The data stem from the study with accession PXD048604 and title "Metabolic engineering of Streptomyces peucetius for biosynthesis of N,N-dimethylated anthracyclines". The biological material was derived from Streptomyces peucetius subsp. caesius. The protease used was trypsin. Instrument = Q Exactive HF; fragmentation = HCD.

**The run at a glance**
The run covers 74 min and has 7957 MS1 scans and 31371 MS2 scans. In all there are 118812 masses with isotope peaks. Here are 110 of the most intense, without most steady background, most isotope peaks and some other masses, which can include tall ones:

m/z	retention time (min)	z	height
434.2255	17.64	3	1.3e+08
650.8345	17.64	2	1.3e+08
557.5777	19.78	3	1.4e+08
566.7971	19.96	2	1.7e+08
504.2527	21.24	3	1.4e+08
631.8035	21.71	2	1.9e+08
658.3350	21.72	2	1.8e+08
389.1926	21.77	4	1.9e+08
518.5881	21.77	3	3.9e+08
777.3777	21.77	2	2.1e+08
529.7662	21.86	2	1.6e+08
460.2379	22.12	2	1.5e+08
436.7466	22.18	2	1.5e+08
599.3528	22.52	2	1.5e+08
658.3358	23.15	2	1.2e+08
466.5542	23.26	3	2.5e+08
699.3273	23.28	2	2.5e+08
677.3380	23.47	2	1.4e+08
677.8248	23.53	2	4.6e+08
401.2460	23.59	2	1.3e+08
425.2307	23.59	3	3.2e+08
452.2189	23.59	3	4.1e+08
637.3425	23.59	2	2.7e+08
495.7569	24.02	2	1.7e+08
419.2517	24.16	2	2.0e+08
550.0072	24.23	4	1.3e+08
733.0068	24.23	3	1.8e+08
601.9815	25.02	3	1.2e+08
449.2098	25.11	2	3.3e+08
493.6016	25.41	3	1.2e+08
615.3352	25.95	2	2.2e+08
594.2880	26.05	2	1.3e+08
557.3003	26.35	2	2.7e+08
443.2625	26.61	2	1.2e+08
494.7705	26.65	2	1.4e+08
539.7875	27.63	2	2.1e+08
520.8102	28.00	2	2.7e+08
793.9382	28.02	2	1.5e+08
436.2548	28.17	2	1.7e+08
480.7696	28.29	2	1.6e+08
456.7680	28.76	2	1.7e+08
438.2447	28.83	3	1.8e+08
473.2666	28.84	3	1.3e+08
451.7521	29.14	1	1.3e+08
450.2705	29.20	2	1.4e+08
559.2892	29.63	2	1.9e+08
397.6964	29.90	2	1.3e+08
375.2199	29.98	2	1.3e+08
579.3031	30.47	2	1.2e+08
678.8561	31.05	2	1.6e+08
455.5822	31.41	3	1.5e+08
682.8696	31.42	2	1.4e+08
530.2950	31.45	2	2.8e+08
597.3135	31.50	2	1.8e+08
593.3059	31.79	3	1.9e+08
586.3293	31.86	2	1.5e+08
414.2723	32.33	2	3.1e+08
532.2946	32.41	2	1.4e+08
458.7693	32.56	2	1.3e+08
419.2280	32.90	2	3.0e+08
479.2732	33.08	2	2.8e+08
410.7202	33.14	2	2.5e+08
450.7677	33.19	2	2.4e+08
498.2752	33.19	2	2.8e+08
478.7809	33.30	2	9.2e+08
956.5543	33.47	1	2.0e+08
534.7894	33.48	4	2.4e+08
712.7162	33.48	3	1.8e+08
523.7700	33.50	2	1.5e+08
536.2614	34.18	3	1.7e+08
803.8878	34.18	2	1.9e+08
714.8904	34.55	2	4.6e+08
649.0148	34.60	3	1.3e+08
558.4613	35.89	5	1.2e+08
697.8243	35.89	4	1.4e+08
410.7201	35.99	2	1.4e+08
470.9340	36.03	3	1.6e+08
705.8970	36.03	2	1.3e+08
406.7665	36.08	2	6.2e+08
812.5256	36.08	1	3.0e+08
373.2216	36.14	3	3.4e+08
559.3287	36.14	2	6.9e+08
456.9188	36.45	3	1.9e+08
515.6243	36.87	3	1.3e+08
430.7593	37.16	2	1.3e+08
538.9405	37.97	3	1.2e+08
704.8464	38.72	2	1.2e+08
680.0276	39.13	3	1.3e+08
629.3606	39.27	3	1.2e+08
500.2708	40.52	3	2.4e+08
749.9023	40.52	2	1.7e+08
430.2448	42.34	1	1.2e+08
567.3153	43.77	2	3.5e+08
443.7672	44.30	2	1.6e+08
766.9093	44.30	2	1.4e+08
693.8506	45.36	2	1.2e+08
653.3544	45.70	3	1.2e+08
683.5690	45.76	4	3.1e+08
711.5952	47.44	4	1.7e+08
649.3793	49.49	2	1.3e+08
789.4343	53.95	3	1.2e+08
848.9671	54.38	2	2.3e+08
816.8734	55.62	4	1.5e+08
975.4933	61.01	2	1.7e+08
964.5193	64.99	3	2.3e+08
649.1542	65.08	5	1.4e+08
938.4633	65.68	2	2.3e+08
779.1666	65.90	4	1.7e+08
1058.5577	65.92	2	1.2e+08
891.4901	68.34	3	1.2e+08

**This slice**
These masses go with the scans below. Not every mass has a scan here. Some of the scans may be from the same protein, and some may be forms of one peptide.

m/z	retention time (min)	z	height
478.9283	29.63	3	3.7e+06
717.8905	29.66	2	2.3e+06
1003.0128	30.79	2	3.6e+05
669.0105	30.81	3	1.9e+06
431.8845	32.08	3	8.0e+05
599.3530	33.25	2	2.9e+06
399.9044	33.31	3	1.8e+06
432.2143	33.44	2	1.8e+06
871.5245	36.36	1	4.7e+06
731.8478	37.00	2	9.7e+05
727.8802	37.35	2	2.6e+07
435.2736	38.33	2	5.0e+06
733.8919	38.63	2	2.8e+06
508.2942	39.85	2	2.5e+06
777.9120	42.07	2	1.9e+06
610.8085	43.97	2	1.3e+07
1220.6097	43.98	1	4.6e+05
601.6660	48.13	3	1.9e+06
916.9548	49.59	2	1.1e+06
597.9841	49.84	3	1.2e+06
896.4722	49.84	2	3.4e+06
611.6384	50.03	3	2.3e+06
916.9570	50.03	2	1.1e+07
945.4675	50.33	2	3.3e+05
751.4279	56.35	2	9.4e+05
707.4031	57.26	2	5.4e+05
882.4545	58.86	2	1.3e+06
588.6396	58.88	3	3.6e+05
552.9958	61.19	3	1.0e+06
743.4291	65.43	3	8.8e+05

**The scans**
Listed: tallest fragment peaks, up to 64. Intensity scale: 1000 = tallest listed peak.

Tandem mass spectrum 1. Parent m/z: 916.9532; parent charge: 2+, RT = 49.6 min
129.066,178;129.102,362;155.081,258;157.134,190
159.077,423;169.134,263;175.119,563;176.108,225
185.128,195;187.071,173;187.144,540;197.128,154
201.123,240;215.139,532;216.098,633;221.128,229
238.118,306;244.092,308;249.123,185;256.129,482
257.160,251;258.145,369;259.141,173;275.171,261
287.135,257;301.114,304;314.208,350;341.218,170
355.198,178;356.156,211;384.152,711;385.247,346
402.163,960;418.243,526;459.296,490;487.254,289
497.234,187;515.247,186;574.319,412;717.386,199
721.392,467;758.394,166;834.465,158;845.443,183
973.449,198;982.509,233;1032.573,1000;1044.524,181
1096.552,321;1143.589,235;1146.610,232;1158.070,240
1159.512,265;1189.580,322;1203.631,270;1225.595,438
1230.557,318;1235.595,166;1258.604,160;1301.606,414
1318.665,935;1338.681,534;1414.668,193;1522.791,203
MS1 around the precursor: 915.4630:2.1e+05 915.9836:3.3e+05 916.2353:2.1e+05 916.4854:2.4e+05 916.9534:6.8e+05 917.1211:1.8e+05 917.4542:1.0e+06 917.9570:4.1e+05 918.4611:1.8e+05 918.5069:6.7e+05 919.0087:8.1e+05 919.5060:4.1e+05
Likeliest peptide: TGGADIDGNPTLFDAIQK, 90%
What each peak is: 1032.573 [y9] | 402.163 [b5] | 1318.665 [y12] | 384.152 [b5-H2O] | 216.098 [b3] | 459.296 [y4] | 721.392 [y6] | 159.077 [b2] | 574.319 [y5] | 258.145 [y2-NH3] | 129.102 [y1-H2O] | 244.092 [int(GAD)] | 301.114 [int(GGAD)] | 487.254 [a6] | 1203.631 [y11] | 275.171 [y2] | 287.135 [b4] | 257.160 [y2-H2O] | 1146.610 [y10] | 497.234 [b6-H2O] | 515.247 [b6] | 259.141 [a4] | 834.465 [y7]

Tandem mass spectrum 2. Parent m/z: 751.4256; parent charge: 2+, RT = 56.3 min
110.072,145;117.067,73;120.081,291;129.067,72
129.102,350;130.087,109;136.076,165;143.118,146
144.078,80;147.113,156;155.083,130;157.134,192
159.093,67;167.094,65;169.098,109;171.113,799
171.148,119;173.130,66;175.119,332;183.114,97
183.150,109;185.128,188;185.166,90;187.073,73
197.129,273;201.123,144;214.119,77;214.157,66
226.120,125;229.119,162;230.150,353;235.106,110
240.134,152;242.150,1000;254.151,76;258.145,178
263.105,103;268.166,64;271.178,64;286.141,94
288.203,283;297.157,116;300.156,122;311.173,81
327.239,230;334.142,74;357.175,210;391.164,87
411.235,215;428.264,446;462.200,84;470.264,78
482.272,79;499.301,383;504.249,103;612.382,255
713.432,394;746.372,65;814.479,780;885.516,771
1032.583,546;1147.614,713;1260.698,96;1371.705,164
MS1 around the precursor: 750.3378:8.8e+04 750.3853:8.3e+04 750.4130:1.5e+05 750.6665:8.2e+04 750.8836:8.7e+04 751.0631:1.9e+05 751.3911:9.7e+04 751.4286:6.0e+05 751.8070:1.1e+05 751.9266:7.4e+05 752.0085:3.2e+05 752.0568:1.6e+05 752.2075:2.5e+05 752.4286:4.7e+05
Likeliest peptide: IGAIDFATTIAPGVR, 99%
Protein: AAA family ATPase (OGH68_20025, A0ABY6I9A1)
What each peak is: 242.150 [b3] | 171.113 [b2] | 814.479 [y8] | 885.516 [y9] | 1147.614 [y11] | 1032.583 [y10] | 428.264 [y4] | 713.432 [y7] | 499.301 [y5] | 175.119 [y1] | 120.081 [imm(F)] | 612.382 [y6] | 411.235 [y4-NH3] | 357.175 [int(GAID)] | 157.134 [int(AI-CO)] | 185.128 [int(AI)] | 229.119 [int(ID)] | 143.118 [a2] | 201.123 [int(ID-CO)] | 155.083 [int(PG)] | 226.120 [int(APG)] | 300.156 [int(AID)] | 235.106 [int(DF-CO)] | 169.098 [int(AP)] | 263.105 [int(DF)] | 1260.698 [y12] | 482.272 [y5-NH3] | 470.264 [b5] | 254.151 [int(PGV)] | 334.142 [int(DFA)] | 129.067 [int(GA)] | 214.157 [a3]

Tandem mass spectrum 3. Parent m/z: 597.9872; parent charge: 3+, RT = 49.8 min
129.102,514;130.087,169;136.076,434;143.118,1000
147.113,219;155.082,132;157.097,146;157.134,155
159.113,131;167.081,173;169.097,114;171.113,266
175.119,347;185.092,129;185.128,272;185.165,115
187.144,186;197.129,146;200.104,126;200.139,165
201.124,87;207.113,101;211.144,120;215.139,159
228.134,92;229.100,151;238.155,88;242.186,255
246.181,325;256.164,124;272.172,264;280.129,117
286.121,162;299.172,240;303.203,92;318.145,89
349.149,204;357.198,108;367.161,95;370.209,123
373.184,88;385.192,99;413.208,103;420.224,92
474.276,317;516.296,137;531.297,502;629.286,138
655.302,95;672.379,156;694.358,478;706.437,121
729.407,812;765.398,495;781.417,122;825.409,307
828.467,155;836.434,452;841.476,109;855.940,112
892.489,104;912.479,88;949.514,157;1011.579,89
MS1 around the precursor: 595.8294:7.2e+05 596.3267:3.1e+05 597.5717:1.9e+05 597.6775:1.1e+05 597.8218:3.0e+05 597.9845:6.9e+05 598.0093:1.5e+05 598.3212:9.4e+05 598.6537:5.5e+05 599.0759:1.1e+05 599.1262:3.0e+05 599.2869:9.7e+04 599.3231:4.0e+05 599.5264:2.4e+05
Likeliest peptide: VAQAGSDLTLAAYGPMVK, 90%
What each peak is: 143.118 [a2] | 129.102 [y1-H2O] | 531.297 [y5] | 765.398 [y7] | 694.358 [y6] | 836.434 [y8] | 136.076 [imm(Y)] | 246.181 [y2] | 474.276 [y4] | 825.409 [b9-H2O] | 185.128 [int(LA)] | 171.113 [b2] | 299.172 [b3] | 147.113 [y1] | 187.144 [int(LT-CO)] | 130.087 [y1-NH3] | 286.121 [int(GPM)] | 215.139 [int(LT)] | 949.514 [y9] | 157.134 [int(LA-CO)] | 229.100 [int(PM)] | 197.129 [int(LT-H2O)] | 629.286 [b7] | 155.082 [int(GP)] | 200.104 [int(AQ)] | 256.164 [int(LAA)] | 370.209 [b4] | 385.192 [int(GPMV)] | 318.145 [int(YGP)]

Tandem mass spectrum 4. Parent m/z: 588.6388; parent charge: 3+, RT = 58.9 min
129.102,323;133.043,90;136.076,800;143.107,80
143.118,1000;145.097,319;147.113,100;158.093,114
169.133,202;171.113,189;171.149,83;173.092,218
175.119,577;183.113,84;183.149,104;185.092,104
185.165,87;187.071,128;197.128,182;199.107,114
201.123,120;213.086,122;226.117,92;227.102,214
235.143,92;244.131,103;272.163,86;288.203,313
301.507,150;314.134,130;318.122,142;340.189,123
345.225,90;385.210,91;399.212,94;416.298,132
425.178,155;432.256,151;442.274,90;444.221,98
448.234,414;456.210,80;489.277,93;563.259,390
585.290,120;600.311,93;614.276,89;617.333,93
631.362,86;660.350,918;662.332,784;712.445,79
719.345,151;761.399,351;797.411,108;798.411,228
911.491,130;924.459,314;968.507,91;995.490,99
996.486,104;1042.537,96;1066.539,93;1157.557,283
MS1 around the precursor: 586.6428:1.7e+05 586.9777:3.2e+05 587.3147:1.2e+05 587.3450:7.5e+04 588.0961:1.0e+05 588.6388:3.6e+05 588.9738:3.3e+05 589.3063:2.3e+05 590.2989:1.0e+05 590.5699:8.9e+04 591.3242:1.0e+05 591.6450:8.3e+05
Likeliest peptide: TAVSPEIAAYVVDIC[Carbamidomethyl]R, 99%
What each peak is: 136.076 [imm(Y)] | 662.332 [y5] | 175.119 [y1] | 448.234 [y3] | 563.259 [y4] | 761.399 [y6] | 145.097 [a2] | 924.459 [y7] | 173.092 [b2] | 318.122 [y2-NH3] | 314.134 [int(SPE)] | 340.189 [int(PEI)] | 585.290 [b6] | 158.093 [y1-NH3] | 996.486 [y8 iso1] | 995.490 [y8] | 1066.539 [y9] | 385.210 [int(EIAA)] | 133.043 [imm(C(cam))] | 272.163 [b3]

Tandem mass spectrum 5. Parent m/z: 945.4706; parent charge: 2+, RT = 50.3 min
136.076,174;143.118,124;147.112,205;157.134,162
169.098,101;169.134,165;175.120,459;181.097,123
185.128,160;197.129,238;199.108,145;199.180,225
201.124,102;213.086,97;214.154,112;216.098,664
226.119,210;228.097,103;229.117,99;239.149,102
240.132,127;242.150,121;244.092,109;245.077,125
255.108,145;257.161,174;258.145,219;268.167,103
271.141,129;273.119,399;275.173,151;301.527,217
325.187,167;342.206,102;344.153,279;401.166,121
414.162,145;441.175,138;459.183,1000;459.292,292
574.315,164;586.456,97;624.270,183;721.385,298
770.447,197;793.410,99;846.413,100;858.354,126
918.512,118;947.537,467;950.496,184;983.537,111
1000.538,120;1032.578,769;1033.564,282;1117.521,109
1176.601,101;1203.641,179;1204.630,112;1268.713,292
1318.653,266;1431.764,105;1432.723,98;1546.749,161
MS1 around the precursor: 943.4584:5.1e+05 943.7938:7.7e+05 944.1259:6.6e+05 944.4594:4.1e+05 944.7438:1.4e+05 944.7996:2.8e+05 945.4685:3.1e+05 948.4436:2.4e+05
Compared with scan 1, this peptide measures about 57.03 Da heavier. Recurring here: that scan's y2, y4, y5, y6, y9, y11 and y12.
Likeliest peptide: [Carbamidomethyl]-TGGADIDGNPTLFDAIQK, 70% or anything else, 30%
What each peak is: 459.183 [b5] | 1032.578 [y9] | 216.098 [b2] | 273.119 [b3] | 721.385 [y6] | 459.292 [y4] | 344.153 [b4] | 1318.653 [y12] | 258.145 [y2-NH3] | 147.112 [y1] | 1203.641 [y11] | 257.161 [y2-H2O] | 574.315 [y5] | 157.134 [int(AI-CO)] | 1546.749 [y14] | 185.128 [int(AI)] | 275.173 [y2] | 255.108 [b3-H2O] | 199.108 [int(PT)] | 441.175 [b5-H2O] | 858.354 [b9] | 181.097 [int(PT-H2O)] | 242.150 [int(IQ)] | 401.166 [int(DIDG)] | 214.154 [int(IQ-CO)] | 244.092 [int(GAD)] | 1431.764 [y13] | 201.124 [int(DI-CO)] | 229.117 [int(DI)]

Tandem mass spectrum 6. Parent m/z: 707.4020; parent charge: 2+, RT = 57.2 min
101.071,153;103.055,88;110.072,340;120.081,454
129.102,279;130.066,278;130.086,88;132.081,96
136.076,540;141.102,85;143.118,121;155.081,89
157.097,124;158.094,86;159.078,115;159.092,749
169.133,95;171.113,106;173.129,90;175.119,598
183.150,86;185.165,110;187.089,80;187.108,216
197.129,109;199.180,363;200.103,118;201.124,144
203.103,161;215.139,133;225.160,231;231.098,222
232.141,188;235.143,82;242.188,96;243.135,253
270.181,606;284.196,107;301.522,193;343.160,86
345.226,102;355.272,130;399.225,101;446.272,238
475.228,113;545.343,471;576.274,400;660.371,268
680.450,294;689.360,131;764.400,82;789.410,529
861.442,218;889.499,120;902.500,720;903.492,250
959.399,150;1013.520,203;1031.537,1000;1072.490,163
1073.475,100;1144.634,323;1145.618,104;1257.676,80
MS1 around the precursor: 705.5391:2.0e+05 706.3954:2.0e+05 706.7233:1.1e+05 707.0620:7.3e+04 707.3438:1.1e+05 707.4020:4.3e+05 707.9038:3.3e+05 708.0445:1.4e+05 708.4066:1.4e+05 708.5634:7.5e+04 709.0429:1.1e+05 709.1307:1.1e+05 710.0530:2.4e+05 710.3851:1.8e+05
Likeliest peptide: VGLIELEDVTAVR, 98%
What each peak is: 1031.537 [y9] | 902.500 [y8] | 270.181 [b3] | 175.119 [y1] | 789.410 [y7] | 545.343 [y5] | 1144.634 [y10] | 129.102 [a2] | 660.371 [y6] | 446.272 [y4] | 1013.520 [y9-H2O] | 157.097 [b2] | 284.196 [int(GLI)] | 345.226 [y3] | 242.188 [a3] | 158.094 [y1-NH3]

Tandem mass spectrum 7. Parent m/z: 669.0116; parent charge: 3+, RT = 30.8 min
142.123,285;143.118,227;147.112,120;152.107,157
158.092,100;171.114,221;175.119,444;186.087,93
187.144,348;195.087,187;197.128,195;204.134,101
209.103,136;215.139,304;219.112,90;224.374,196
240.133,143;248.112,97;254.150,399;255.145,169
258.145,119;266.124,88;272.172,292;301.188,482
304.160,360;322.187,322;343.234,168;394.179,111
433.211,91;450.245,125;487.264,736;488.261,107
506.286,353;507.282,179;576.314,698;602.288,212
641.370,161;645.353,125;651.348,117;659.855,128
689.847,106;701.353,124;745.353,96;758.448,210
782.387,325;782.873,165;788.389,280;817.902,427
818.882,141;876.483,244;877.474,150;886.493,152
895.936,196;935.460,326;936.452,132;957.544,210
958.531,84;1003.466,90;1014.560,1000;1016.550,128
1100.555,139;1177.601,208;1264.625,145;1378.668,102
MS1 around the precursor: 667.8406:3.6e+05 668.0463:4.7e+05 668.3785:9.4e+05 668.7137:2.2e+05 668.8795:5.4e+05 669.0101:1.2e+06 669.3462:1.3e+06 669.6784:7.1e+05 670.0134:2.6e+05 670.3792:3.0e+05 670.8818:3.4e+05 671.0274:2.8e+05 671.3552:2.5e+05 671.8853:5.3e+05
Likeliest peptide: LTGVAGQNSGGKFSVDGGTPR, 99%
Protein: non-specific serine/threonine protein kinase (OGH68_21790, A0ABY6I9Z1)
What each peak is: 487.264 [y5] | 175.119 [y1] | 817.902 [y17 2+] | 254.150 [b3-H2O] | 187.144 [a2] | 935.460 [y9] | 782.387 [y16 2+] | 215.139 [b2] | 272.172 [y2] | 788.389 [y8] | 602.288 [y6] | 1177.601 [y12] | 895.936 [y19 2+] | 197.128 [b2-H2O] | 255.145 [y2-NH3] | 1264.625 [y13] | 240.133 [int(TGV-H2O)] | 701.353 [y7] | 258.145 [int(TGV)] | 689.847 [y14 2+] | 1378.668 [y14] | 158.092 [y1-NH3] | 745.353 [y15-NH3 2+]

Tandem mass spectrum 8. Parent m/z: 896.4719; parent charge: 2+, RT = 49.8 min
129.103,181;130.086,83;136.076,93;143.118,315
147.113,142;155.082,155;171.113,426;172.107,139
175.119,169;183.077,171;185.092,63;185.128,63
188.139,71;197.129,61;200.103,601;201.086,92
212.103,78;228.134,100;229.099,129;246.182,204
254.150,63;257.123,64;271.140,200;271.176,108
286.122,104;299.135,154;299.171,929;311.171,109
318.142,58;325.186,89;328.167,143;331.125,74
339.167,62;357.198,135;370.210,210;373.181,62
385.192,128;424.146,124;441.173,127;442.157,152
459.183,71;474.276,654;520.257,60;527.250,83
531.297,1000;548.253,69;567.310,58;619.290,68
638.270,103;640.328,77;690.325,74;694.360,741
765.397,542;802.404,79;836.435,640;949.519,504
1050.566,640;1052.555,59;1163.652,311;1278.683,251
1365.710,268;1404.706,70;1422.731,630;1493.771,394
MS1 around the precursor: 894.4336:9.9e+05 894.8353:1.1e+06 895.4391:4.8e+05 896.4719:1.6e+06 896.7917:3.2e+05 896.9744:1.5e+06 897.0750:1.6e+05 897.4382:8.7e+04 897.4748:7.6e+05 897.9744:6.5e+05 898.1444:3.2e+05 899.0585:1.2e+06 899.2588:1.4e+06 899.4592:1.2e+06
The same neutral mass as scan 3, in a different charge state and at about the same time. Shared peaks include that scan's y1, y2, y4, y5, y6, y7, y8 and y9.
Likeliest peptide: VAQAGSDLTLAAYGPMVK, 99%
What each peak is: 531.297 [y5] | 299.171 [b3] | 694.360 [y6] | 474.276 [y4] | 1050.566 [y10] | 836.435 [y8] | 1422.731 [y14] | 200.103 [int(AQ)] | 765.397 [y7] | 949.519 [y9] | 171.113 [b2] | 1493.771 [y15] | 143.118 [a2] | 1163.652 [y11] | 1365.710 [y13] | 1278.683 [y12] | 370.210 [b4] | 246.182 [y2] | 271.140 [int(AQA)] | 129.103 [y1-H2O] | 155.082 [int(GP)] | 328.167 [int(PMV)] | 147.113 [y1] | 172.107 [int(AQ-CO)] | 229.099 [int(PM)] | 385.192 [int(GPMV)] | 271.176 [a3] | 286.122 [int(GPM)] | 136.076 [imm(Y)] | 130.086 [y1-NH3] | 331.125 [int(AGSD)] | 257.123 [int(QAG)] | 185.128 [int(LA)]

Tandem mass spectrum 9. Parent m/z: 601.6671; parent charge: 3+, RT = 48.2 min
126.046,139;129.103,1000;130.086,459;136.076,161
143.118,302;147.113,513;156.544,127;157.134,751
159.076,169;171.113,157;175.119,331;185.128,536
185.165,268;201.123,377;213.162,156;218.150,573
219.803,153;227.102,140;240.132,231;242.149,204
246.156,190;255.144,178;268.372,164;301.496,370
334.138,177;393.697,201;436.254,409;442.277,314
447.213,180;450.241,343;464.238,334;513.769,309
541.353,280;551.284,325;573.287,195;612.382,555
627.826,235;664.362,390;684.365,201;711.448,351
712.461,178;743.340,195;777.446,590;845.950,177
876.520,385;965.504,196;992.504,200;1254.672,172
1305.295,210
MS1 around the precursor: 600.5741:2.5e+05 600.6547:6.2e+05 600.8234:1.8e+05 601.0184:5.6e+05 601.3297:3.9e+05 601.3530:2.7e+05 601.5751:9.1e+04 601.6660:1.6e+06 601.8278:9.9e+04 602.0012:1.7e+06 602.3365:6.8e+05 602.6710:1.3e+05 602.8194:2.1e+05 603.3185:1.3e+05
Likeliest peptide: LAGEKQYHVLLDAFAK, 99%
What each peak is: 129.103 [y1-H2O] | 157.134 [a2] | 777.446 [y7] | 218.150 [y2] | 185.128 [b2] | 147.113 [y1] | 130.086 [y1-NH3] | 436.254 [y4] | 664.362 [y6] | 876.520 [y8] | 201.123 [y2-NH3] | 464.238 [b8 2+] | 551.284 [y5] | 513.769 [b9 2+] | 242.149 [b3] | 684.365 [b12 2+] | 334.138 [int(DAF)] | 136.076 [imm(Y)]

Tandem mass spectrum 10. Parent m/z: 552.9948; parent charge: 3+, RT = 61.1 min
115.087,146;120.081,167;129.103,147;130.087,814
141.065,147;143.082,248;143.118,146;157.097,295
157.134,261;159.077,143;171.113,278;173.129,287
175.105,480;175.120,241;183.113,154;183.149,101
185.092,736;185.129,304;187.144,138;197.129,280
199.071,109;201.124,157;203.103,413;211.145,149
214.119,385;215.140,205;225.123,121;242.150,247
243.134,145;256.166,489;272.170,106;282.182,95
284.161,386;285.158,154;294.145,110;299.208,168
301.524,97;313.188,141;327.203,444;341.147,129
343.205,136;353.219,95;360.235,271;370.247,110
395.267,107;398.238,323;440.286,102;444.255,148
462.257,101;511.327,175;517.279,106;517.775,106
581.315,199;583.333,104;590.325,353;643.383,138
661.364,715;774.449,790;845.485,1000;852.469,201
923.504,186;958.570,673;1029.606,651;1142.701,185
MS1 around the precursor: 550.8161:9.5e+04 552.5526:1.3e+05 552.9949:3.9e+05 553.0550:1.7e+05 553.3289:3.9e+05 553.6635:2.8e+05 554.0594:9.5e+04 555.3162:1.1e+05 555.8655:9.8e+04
Likeliest peptide: TTVAAALALALATEGKR, 99%
Protein: AAA family ATPase (OGH68_20025, A0ABY6I9A1)
What each peak is: 845.485 [y8] | 774.449 [y7] | 185.092 [b2-H2O] | 661.364 [y6] | 958.570 [y9] | 1029.606 [y10] | 256.166 [int(AAL)] | 175.105 [a2] | 327.203 [int(AAAL)] | 203.103 [b2] | 284.161 [b3-H2O] | 214.119 [int(AAA)] | 590.325 [y5] | 185.129 [int(AL)] | 173.129 [int(TV-CO)] | 171.113 [int(VA)] | 360.235 [y3] | 157.134 [int(AL-CO)] | 143.082 [int(AA)] | 242.150 [int(VAA)] | 175.120 [y1] | 201.124 [int(TV)] | 183.113 [int(TV-H2O)] | 143.118 [int(VA-CO)] | 115.087 [int(AA-CO)] | 313.188 [int(VAAA)] | 343.205 [y3-NH3]

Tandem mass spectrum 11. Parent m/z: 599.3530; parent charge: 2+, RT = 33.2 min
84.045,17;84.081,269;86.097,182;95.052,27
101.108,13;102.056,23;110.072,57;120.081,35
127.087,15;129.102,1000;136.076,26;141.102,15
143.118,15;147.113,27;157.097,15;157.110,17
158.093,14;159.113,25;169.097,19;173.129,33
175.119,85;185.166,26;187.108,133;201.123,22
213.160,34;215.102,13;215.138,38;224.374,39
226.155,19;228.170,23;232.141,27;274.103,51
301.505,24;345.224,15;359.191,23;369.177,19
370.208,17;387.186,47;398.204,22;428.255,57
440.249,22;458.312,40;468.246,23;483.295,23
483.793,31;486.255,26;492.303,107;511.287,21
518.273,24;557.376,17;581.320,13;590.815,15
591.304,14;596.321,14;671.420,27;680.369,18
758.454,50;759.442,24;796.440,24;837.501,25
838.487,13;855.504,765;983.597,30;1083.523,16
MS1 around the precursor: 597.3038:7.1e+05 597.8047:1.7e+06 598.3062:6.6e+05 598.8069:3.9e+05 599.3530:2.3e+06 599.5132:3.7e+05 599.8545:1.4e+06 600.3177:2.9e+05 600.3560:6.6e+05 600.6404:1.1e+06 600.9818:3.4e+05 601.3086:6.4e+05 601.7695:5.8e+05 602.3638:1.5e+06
Likeliest peptide: DVKPSNVLIGR, 99%
Protein: non-specific serine/threonine protein kinase (OGH68_21790, A0ABY6I9Z1)
What each peak is: 855.504 [y8] | 84.081 [imm(K-NH3)] | 86.097 [imm(L/I)] | 187.108 [a2] | 492.303 [y9 2+] | 175.119 [y1] | 428.255 [y8 2+] | 758.454 [y7] | 458.312 [y4] | 213.160 [int(VL)] | 983.597 [y9] | 671.420 [y6] | 232.141 [y2] | 185.166 [int(VL-CO)] | 837.501 [y8-H2O] | 228.170 [int(VK)] | 483.295 [y9-H2O 2+] | 398.204 [int(PSNV)] | 440.249 [b4] | 511.287 [int(PSNVL)] | 226.155 [int(KP)] | 157.110 [y1-H2O] | 557.376 [y5] | 345.224 [y3] | 158.093 [y1-NH3] | 101.108 [imm(K)] | 215.102 [b2]

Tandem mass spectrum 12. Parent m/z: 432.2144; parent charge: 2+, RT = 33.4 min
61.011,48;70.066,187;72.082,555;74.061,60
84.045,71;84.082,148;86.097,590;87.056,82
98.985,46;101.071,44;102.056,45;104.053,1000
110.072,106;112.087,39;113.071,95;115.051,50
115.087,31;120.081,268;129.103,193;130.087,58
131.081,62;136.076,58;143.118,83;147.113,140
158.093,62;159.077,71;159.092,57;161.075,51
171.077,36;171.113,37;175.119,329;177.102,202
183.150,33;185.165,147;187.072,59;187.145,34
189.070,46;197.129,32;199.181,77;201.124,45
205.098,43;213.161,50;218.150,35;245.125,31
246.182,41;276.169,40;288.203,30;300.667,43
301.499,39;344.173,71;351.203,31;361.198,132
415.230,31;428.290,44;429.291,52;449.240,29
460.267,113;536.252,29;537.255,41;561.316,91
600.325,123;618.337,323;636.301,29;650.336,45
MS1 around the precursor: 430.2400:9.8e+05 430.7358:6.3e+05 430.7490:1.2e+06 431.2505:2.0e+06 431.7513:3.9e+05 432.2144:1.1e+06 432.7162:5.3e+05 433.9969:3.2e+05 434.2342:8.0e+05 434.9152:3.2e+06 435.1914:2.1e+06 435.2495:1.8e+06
Likeliest peptide: GGMGTVWR, 99%
Protein: non-specific serine/threonine protein kinase (OGH68_21790, A0ABY6I9Z1)
What each peak is: 104.053 [imm(M)] | 72.082 [imm(V)] | 175.119 [y1] | 618.337 [y5] | 361.198 [y2] | 600.325 [y5-H2O] | 460.267 [y3] | 561.316 [y4] | 87.056 [a2] | 344.173 [y2-NH3] | 159.077 [int(GT)] | 131.081 [int(GT-CO)] | 158.093 [y1-NH3] | 74.061 [imm(T)] | 159.092 [imm(W)] | 161.075 [int(GM-CO)] | 115.051 [b2] | 189.070 [int(GM)] | 201.124 [int(TV)] | 300.667 [y5-H2O 2+] | 112.087 [imm(R-NH3)]

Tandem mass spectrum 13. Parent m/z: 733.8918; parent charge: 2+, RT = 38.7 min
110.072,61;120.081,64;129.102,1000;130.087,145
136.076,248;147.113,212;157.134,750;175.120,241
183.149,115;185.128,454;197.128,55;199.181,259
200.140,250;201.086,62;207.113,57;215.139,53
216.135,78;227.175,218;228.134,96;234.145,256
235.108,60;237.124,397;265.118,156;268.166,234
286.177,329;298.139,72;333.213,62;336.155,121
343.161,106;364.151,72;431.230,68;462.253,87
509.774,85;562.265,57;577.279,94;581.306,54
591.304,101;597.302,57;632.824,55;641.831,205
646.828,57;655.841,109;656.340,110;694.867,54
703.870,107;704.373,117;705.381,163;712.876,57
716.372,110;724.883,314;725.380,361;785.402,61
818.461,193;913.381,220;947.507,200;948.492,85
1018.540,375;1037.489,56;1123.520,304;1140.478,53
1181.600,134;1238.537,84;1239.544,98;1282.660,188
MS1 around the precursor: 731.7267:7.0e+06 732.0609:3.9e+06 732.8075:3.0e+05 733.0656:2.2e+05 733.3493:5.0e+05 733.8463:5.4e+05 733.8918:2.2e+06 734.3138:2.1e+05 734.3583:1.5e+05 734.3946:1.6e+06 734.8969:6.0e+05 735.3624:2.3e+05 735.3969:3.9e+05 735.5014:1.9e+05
Likeliest peptide: AITYAELKDEVSK, 99%
What each peak is: 129.102 [y1-H2O] | 157.134 [a2] | 185.128 [b2] | 237.124 [int(TY-CO)] | 1018.540 [y9] | 725.380 [precursor-NH3 2+] | 286.177 [b3] | 724.883 [precursor-H2O 2+] | 234.145 [y2] | 136.076 [imm(Y)] | 268.166 [b3-H2O] | 147.113 [y1] | 641.831 [y11 2+] | 947.507 [y8] | 818.461 [y7] | 1282.660 [y11] | 705.381 [y6] | 265.118 [int(TY)] | 130.087 [y1-NH3] | 1181.600 [y10] | 336.155 [int(TYA)] | 591.304 [y10 2+] | 577.279 [y5] | 462.253 [y4] | 509.774 [y9 2+] | 216.135 [y2-H2O] | 364.151 [int(YAE)] | 431.230 [b4-H2O] | 333.213 [y3] | 201.086 [int(AE)] | 235.108 [int(YA)] | 207.113 [int(YA-CO)] | 197.128 [int(IT-H2O)] | 632.824 [y11-H2O 2+] | 215.139 [int(IT)]

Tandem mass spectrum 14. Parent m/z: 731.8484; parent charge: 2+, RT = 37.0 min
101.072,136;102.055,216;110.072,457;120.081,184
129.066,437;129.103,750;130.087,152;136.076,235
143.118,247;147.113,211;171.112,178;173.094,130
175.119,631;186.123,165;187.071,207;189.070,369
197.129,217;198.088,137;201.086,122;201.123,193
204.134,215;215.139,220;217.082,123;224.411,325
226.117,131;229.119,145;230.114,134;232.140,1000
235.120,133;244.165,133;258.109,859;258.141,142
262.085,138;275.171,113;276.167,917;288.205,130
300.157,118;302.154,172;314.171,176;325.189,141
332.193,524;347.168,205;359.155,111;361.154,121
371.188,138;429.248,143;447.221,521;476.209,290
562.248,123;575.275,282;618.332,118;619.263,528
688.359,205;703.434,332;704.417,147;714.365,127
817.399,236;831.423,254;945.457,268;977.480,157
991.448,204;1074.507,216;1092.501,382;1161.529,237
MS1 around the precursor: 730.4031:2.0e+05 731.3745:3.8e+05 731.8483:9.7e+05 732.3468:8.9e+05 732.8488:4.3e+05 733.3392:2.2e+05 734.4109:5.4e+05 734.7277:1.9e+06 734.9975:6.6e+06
Likeliest peptide: AGEITC[Carbamidomethyl]VLGDN[Deamidated]GAGK, 99%
Protein: ATP-binding cassette domain-containing protein (OGH68_30690, A0ABY6IEG1)
What each peak is: 258.109 [b3] | 129.103 [y1-H2O] | 619.263 [y7] | 332.193 [y4] | 447.221 [y5] | 129.066 [b2] | 1092.501 [y11] | 831.423 [y9] | 102.055 [imm(E)] | 204.134 [y2] | 147.113 [y1] | 991.448 [y10] | 186.123 [y2-H2O] | 130.087 [y1-NH3] | 258.141 [y3-NH3] | 371.188 [b4] | 101.072 [a2] | 230.114 [a3] | 562.248 [y6] | 361.154 [int(TC[Carbamidomethyl]V)] | 300.157 [int(GEI)] | 275.171 [y3]

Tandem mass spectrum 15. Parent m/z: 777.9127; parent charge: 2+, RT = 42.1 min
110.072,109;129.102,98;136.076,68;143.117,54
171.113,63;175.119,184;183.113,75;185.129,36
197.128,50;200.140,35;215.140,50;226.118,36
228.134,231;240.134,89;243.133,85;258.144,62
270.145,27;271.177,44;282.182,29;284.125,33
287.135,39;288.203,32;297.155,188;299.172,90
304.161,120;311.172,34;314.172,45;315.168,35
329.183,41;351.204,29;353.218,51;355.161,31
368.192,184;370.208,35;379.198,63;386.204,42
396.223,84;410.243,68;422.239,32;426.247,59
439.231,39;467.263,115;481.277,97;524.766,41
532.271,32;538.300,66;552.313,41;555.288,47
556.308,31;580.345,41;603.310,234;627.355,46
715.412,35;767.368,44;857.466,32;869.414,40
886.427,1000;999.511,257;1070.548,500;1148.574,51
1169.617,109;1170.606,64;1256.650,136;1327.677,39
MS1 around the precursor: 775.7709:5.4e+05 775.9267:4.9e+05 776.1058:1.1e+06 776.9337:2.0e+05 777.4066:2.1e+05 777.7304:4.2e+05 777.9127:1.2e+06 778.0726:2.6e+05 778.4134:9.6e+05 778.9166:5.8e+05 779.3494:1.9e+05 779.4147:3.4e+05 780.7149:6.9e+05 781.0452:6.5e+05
Likeliest peptide: GAVASVALPADAVEER, 99%
What each peak is: 886.427 [y8] | 1070.548 [y10] | 999.511 [y9] | 603.310 [y5] | 228.134 [b3] | 368.192 [b5-H2O] | 175.119 [y1] | 1256.650 [y12] | 304.161 [y2] | 467.263 [b6-H2O] | 1169.617 [y11] | 299.172 [b4] | 240.134 [int(VAS-H2O)] | 538.300 [b7-H2O] | 171.113 [int(AV)] | 258.144 [int(VAS)] | 143.117 [int(AV-CO)] | 353.218 [int(ALPA)] | 271.177 [a4] | 386.204 [b5] | 329.183 [int(AVAS)] | 287.135 [y2-NH3] | 1327.677 [y13] | 185.129 [int(AL)] | 200.140 [a3] | 284.125 [int(PAD)] | 532.271 [y4] | 556.308 [b7] | 355.161 [int(PADA)] | 282.182 [int(ALP)]

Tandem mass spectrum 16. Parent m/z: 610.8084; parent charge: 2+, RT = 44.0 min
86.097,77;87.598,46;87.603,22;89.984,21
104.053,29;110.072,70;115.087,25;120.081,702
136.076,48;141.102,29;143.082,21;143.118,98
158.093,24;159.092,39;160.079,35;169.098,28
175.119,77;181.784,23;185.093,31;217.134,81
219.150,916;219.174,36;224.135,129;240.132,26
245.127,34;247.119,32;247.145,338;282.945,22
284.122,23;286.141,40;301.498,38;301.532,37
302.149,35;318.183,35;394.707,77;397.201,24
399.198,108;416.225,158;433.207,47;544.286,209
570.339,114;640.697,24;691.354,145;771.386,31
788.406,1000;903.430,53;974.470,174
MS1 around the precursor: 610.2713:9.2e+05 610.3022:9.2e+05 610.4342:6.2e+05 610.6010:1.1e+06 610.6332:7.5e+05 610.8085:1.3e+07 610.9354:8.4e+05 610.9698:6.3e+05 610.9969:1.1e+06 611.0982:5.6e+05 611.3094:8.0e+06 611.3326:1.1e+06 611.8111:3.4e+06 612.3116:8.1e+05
Likeliest peptide: FVADPFGAPGSR, 99%
What each peak is: 788.406 [y8] | 219.150 [a2] | 120.081 [imm(F)] | 247.145 [b2] | 544.286 [y6] | 974.470 [y10] | 416.225 [y4] | 691.354 [y7] | 399.198 [y4-NH3] | 175.119 [y1] | 394.707 [y8 2+] | 903.430 [y9] | 433.207 [b4] | 286.141 [int(VAD)] | 302.149 [y3-NH3] | 318.183 [b3] | 245.127 [y2-NH3] | 771.386 [y8-NH3] | 141.102 [int(AP-CO)] | 169.098 [int(AP)] | 158.093 [y1-NH3]

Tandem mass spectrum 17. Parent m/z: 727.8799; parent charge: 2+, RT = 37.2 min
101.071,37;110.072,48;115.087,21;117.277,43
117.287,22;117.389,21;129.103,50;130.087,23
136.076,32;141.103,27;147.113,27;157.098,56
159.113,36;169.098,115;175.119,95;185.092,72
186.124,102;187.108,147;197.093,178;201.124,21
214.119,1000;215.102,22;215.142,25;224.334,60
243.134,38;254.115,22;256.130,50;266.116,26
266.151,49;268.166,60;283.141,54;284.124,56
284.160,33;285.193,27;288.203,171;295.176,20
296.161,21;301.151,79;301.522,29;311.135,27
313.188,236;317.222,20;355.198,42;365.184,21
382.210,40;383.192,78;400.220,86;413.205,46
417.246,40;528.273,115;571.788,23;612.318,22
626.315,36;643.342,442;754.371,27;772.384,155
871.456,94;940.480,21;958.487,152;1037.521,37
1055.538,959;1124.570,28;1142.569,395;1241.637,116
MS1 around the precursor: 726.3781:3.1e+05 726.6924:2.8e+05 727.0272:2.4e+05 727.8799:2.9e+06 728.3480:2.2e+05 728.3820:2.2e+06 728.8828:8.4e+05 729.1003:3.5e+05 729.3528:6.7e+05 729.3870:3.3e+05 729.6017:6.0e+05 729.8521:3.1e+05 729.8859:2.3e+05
Likeliest peptide: VNVSPSVEPEELR, 99%
What each peak is: 214.119 [b2] | 1055.538 [y9] | 643.342 [y5] | 1142.569 [y10] | 313.188 [b3] | 197.093 [b2-NH3] | 288.203 [y2] | 772.384 [y6] | 958.487 [y8] | 187.108 [int(VS)] | 1241.637 [y11] | 169.098 [int(VS-H2O)] | 528.273 [y9 2+] | 186.124 [a2] | 175.119 [y1] | 871.456 [y7] | 400.220 [b4] | 301.151 [int(NVS)] | 383.192 [b4-NH3] | 185.092 [int(SP)] | 157.098 [int(SP-CO)] | 283.141 [int(NVS-H2O)] | 266.151 [int(VSP-H2O)] | 413.205 [int(PSVE)] | 382.210 [b4-H2O] | 417.246 [y3] | 243.134 [int(EL)] | 1037.521 [y9-H2O] | 626.315 [y5-NH3] | 159.113 [int(VS-CO)] | 284.160 [int(VSP)] | 1124.570 [y10-H2O] | 285.193 [a3] | 754.371 [y6-H2O] | 571.788 [y10 2+] | 612.318 [y11-H2O 2+] | 296.161 [b3-NH3] | 940.480 [y8-H2O] | 295.176 [b3-H2O]

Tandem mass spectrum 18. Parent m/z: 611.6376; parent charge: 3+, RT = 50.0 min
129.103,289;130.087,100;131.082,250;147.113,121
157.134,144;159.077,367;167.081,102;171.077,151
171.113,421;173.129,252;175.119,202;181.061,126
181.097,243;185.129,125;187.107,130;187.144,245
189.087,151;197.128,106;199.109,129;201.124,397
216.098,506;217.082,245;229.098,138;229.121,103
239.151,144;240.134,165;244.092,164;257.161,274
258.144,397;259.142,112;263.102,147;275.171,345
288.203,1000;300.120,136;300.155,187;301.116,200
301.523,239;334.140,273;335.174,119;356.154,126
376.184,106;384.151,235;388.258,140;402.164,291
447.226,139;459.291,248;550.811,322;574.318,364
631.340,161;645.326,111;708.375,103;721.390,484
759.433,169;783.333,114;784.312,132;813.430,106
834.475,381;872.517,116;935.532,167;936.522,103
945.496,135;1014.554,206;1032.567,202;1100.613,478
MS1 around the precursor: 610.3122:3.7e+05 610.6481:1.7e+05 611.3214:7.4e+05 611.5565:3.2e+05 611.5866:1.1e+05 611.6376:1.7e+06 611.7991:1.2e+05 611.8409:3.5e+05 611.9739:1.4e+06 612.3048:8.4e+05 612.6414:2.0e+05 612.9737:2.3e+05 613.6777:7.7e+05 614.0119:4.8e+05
The same neutral mass as scan 1, at another charge and at about the same time. Shared peaks include that scan's b3, b5, y2, y4, y5, y6, y7 and y9.
Likeliest peptide: TGGADIDGNPTLFDAIQK, 90%
What each peak is: 216.098 [b3] | 721.390 [y6] | 258.144 [y2-NH3] | 834.475 [y7] | 159.077 [b2] | 574.318 [y5] | 275.171 [y2] | 402.164 [b5] | 129.103 [y1-H2O] | 257.161 [y2-H2O] | 334.140 [int(FDA)] | 131.082 [a2] | 459.291 [y4] | 384.151 [b5-H2O] | 1014.554 [y9-H2O] | 1032.567 [y9] | 301.116 [int(GGAD)] | 300.155 [int(ADI)] | 935.532 [y8] | 244.092 [int(GAD)] | 388.258 [y3] | 447.226 [int(LFDA)] | 784.312 [b9-NH3] | 147.113 [y1] | 783.333 [b9-H2O] | 645.326 [int(PTLFDA)] | 130.087 [y1-NH3]
Another precursor seems to contribute: ESTVTDVPMLKVEDLR [z=3] - 175.119 [y1] | 217.082 [b2] | 288.203 [y2] | 631.340 [y5] | 759.433 [y6] | 872.517 [y7] | 1100.613 [y9]

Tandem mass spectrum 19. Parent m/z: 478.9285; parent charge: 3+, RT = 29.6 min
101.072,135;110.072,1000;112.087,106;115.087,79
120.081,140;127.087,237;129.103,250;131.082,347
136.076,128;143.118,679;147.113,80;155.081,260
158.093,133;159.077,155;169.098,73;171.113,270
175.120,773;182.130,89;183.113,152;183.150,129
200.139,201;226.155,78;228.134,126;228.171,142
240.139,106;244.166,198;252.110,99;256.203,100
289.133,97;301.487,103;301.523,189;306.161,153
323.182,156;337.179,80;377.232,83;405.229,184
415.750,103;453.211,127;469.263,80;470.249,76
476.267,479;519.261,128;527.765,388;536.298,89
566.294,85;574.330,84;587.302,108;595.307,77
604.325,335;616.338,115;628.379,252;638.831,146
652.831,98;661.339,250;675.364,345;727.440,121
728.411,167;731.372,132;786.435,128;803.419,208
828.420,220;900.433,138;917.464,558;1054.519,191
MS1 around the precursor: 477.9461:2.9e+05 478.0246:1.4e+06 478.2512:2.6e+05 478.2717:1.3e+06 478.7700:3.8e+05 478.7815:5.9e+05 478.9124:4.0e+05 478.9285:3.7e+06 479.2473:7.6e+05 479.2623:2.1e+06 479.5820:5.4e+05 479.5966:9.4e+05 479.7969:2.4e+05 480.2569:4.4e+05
Likeliest peptide: IGPIHNQAQAVMR, 99%
Protein: AAA family ATPase (OGH68_20025, A0ABY6I9A1)
What each peak is: 110.072 [imm(H)] | 175.120 [y1] | 143.118 [a2] | 917.464 [y8] | 476.267 [y4] | 527.765 [y9 2+] | 675.364 [y6] | 604.325 [y5] | 171.113 [b2] | 155.081 [int(GP)] | 661.339 [y12 2+] | 127.087 [int(GP-CO)] | 803.419 [y7] | 1054.519 [y9] | 405.229 [y3] | 306.161 [y2] | 900.433 [y8-NH3] | 101.072 [imm(Q)] | 158.093 [y1-NH3] | 587.302 [y5-NH3] | 112.087 [imm(R-NH3)] | 252.110 [int(HN)] | 652.831 [y12-NH3 2+] | 289.133 [y2-NH3]

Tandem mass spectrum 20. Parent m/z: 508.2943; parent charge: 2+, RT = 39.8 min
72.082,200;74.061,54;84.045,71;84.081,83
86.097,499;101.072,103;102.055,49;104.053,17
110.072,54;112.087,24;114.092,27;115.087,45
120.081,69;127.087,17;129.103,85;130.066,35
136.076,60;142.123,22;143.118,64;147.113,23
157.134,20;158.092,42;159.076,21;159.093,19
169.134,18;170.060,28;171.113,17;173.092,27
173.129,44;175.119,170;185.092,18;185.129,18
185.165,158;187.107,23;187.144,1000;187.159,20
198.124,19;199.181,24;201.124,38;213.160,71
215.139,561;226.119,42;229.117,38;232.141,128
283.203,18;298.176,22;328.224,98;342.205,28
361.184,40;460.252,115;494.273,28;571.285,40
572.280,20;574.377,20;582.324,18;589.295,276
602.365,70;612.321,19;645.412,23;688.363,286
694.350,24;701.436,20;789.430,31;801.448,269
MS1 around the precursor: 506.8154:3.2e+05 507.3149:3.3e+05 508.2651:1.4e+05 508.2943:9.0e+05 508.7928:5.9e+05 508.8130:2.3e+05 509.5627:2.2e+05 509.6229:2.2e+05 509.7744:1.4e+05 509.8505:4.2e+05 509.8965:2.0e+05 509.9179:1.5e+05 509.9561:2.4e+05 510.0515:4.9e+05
Likeliest peptide: TLLVEVEGR, 99%
Protein: AAA family ATPase (OGH68_20025, A0ABY6I9A1)
What each peak is: 187.144 [a2] | 215.139 [b2] | 86.097 [imm(L/I)] | 688.363 [y6] | 589.295 [y5] | 801.448 [y7] | 72.082 [imm(V)] | 175.119 [y1] | 185.165 [int(LV-CO)] | 232.141 [y2] | 460.252 [y4] | 328.224 [b3] | 213.160 [int(LV)] | 84.045 [imm(E-H2O)] | 74.061 [a1] | 102.055 [imm(E)] | 158.092 [y1-NH3] | 361.184 [y3] | 571.285 [y5-H2O] | 201.124 [int(VE-CO)] | 229.117 [int(VE)] | 342.205 [int(LVE)] | 112.087 [imm(R-NH3)]

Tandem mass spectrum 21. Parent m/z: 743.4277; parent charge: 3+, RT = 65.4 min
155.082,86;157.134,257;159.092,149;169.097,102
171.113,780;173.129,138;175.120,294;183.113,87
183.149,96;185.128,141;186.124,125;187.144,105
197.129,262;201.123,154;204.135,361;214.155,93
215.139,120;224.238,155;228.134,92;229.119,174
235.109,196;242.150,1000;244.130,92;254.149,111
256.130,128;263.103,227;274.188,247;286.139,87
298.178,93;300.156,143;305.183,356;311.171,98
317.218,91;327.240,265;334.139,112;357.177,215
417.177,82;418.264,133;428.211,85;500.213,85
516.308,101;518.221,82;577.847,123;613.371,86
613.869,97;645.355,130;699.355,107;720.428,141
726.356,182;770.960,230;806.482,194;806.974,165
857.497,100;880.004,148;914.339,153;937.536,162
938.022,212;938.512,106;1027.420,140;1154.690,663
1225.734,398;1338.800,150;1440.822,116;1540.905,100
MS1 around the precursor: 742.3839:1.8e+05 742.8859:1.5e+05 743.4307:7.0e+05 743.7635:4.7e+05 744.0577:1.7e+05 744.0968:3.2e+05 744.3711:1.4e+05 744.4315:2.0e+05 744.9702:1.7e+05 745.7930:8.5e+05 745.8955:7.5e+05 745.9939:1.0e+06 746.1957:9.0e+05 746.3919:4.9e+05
Against scan 2, the neutral mass is about 726.42 Da heavier. Shared peaks include that scan's b2 and b3. Moved by the same mass: scan 2's y4 to 1154.690 (y11 here), y5 to 1225.734 (y12 here), y6 to 1338.800 (y13 here), y8 to 1540.905 (y15 here).
Likeliest peptide: IGAIDFATTIAPGVRDVLLTGK, 99%
Protein: AAA family ATPase (OGH68_20025, A0ABY6I9A1)
What each peak is: 242.150 [b3] | 171.113 [b2] | 1154.690 [y11] | 1225.734 [y12] | 204.135 [y2] | 305.183 [y3] | 197.129 [int(TI-H2O)] | 157.134 [int(AI-CO)] | 770.960 [y15 2+] | 263.103 [int(DF)] | 357.177 [int(GAID)] | 235.109 [int(DF-CO)] | 806.482 [y16 2+] | 229.119 [int(ID)] | 937.536 [y18 2+] | 201.123 [y4-NH3 2+] | 1338.800 [y13] | 880.004 [y17 2+] | 300.156 [int(AID)] | 185.128 [int(AI)] | 720.428 [y14 2+] | 418.264 [y4] | 186.124 [y2-H2O] | 577.847 [y11 2+] | 215.139 [int(TI)] | 334.139 [int(DFA)] | 254.149 [int(PGV)] | 187.144 [int(TI-CO)] | 169.097 [int(AP)] | 1540.905 [y15] | 613.869 [y12 2+ iso1] | 214.155 [a3] | 613.371 [y12 2+] | 155.082 [int(PG)]

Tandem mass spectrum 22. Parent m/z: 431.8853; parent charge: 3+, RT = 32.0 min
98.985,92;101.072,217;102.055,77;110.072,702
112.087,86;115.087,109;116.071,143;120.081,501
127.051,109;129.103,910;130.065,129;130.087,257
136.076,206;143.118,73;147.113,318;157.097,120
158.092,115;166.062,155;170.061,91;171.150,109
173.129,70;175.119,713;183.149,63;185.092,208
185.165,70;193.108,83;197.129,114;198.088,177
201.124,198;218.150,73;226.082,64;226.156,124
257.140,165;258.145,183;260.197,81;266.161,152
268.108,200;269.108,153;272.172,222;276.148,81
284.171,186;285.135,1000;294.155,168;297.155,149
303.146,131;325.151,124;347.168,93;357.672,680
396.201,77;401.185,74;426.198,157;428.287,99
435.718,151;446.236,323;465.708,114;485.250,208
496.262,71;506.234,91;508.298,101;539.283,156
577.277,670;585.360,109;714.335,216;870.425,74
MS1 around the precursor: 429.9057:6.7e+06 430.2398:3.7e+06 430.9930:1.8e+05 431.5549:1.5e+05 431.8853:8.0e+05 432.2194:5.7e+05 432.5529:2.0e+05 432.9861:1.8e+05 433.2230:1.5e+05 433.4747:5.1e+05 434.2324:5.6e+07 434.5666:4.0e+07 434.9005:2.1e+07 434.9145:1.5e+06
Likeliest peptide: not identified

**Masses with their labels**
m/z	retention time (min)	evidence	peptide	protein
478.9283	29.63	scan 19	IGPIHNQAQAVMR	AAA family ATPase (A0ABY6I9A1)
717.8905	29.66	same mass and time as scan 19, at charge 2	IGPIHNQAQAVMR	AAA family ATPase (A0ABY6I9A1)
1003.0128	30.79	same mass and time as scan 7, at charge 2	LTGVAGQNSGGKFSVDGGTPR	non-specific serine/threonine protein kinase (A0ABY6I9Z1)
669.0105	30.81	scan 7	LTGVAGQNSGGKFSVDGGTPR	non-specific serine/threonine protein kinase (A0ABY6I9Z1)
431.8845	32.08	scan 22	no label	-
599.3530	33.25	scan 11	DVKPSNVLIGR	non-specific serine/threonine protein kinase (A0ABY6I9Z1)
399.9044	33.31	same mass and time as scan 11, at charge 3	DVKPSNVLIGR	non-specific serine/threonine protein kinase (A0ABY6I9Z1)
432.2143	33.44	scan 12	GGMGTVWR	non-specific serine/threonine protein kinase (A0ABY6I9Z1)
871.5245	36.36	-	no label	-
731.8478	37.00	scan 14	AGEITC[Carbamidomethyl]VLGDN[Deamidated]GAGK	ATP-binding cassette domain-containing protein (A0ABY6IEG1)
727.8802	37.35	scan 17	VNVSPSVEPEELR	-
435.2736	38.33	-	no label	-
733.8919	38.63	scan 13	AITYAELKDEVSK	-
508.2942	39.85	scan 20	TLLVEVEGR	AAA family ATPase (A0ABY6I9A1)
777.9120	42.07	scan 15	GAVASVALPADAVEER	-
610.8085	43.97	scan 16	FVADPFGAPGSR	-
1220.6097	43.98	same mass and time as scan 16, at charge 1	FVADPFGAPGSR	-
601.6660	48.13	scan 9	LAGEKQYHVLLDAFAK	-
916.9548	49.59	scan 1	TGGADIDGNPTLFDAIQK	-
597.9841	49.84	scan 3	VAQAGSDLTLAAYGPMVK	-
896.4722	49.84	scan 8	VAQAGSDLTLAAYGPMVK	-
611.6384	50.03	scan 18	TGGADIDGNPTLFDAIQK	-
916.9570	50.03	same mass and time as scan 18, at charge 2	TGGADIDGNPTLFDAIQK	-
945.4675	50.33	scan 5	[Carbamidomethyl]-TGGADIDGNPTLFDAIQK (uncertain)	-
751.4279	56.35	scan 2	IGAIDFATTIAPGVR	AAA family ATPase (A0ABY6I9A1)
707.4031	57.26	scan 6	VGLIELEDVTAVR	-
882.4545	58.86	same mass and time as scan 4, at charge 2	TAVSPEIAAYVVDIC[Carbamidomethyl]R	-
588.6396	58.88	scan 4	TAVSPEIAAYVVDIC[Carbamidomethyl]R	-
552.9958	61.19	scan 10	TTVAAALALALATEGKR	AAA family ATPase (A0ABY6I9A1)
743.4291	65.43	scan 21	IGAIDFATTIAPGVRDVLLTGK	AAA family ATPase (A0ABY6I9A1)

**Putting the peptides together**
- Scans 2, 10, 19, 20 and 21: 5 peptides of AAA family ATPase (OGH68_20025, A0ABY6I9A1). These scans cover residues 16-41, 100-121 and 166-178 of its 320 residues.
- Scans 7, 11 and 12: 3 peptides of non-specific serine/threonine protein kinase (OGH68_21790, A0ABY6I9Z1). These scans cover residues 227-234, 345-355 and 692-712 of its 819 residues.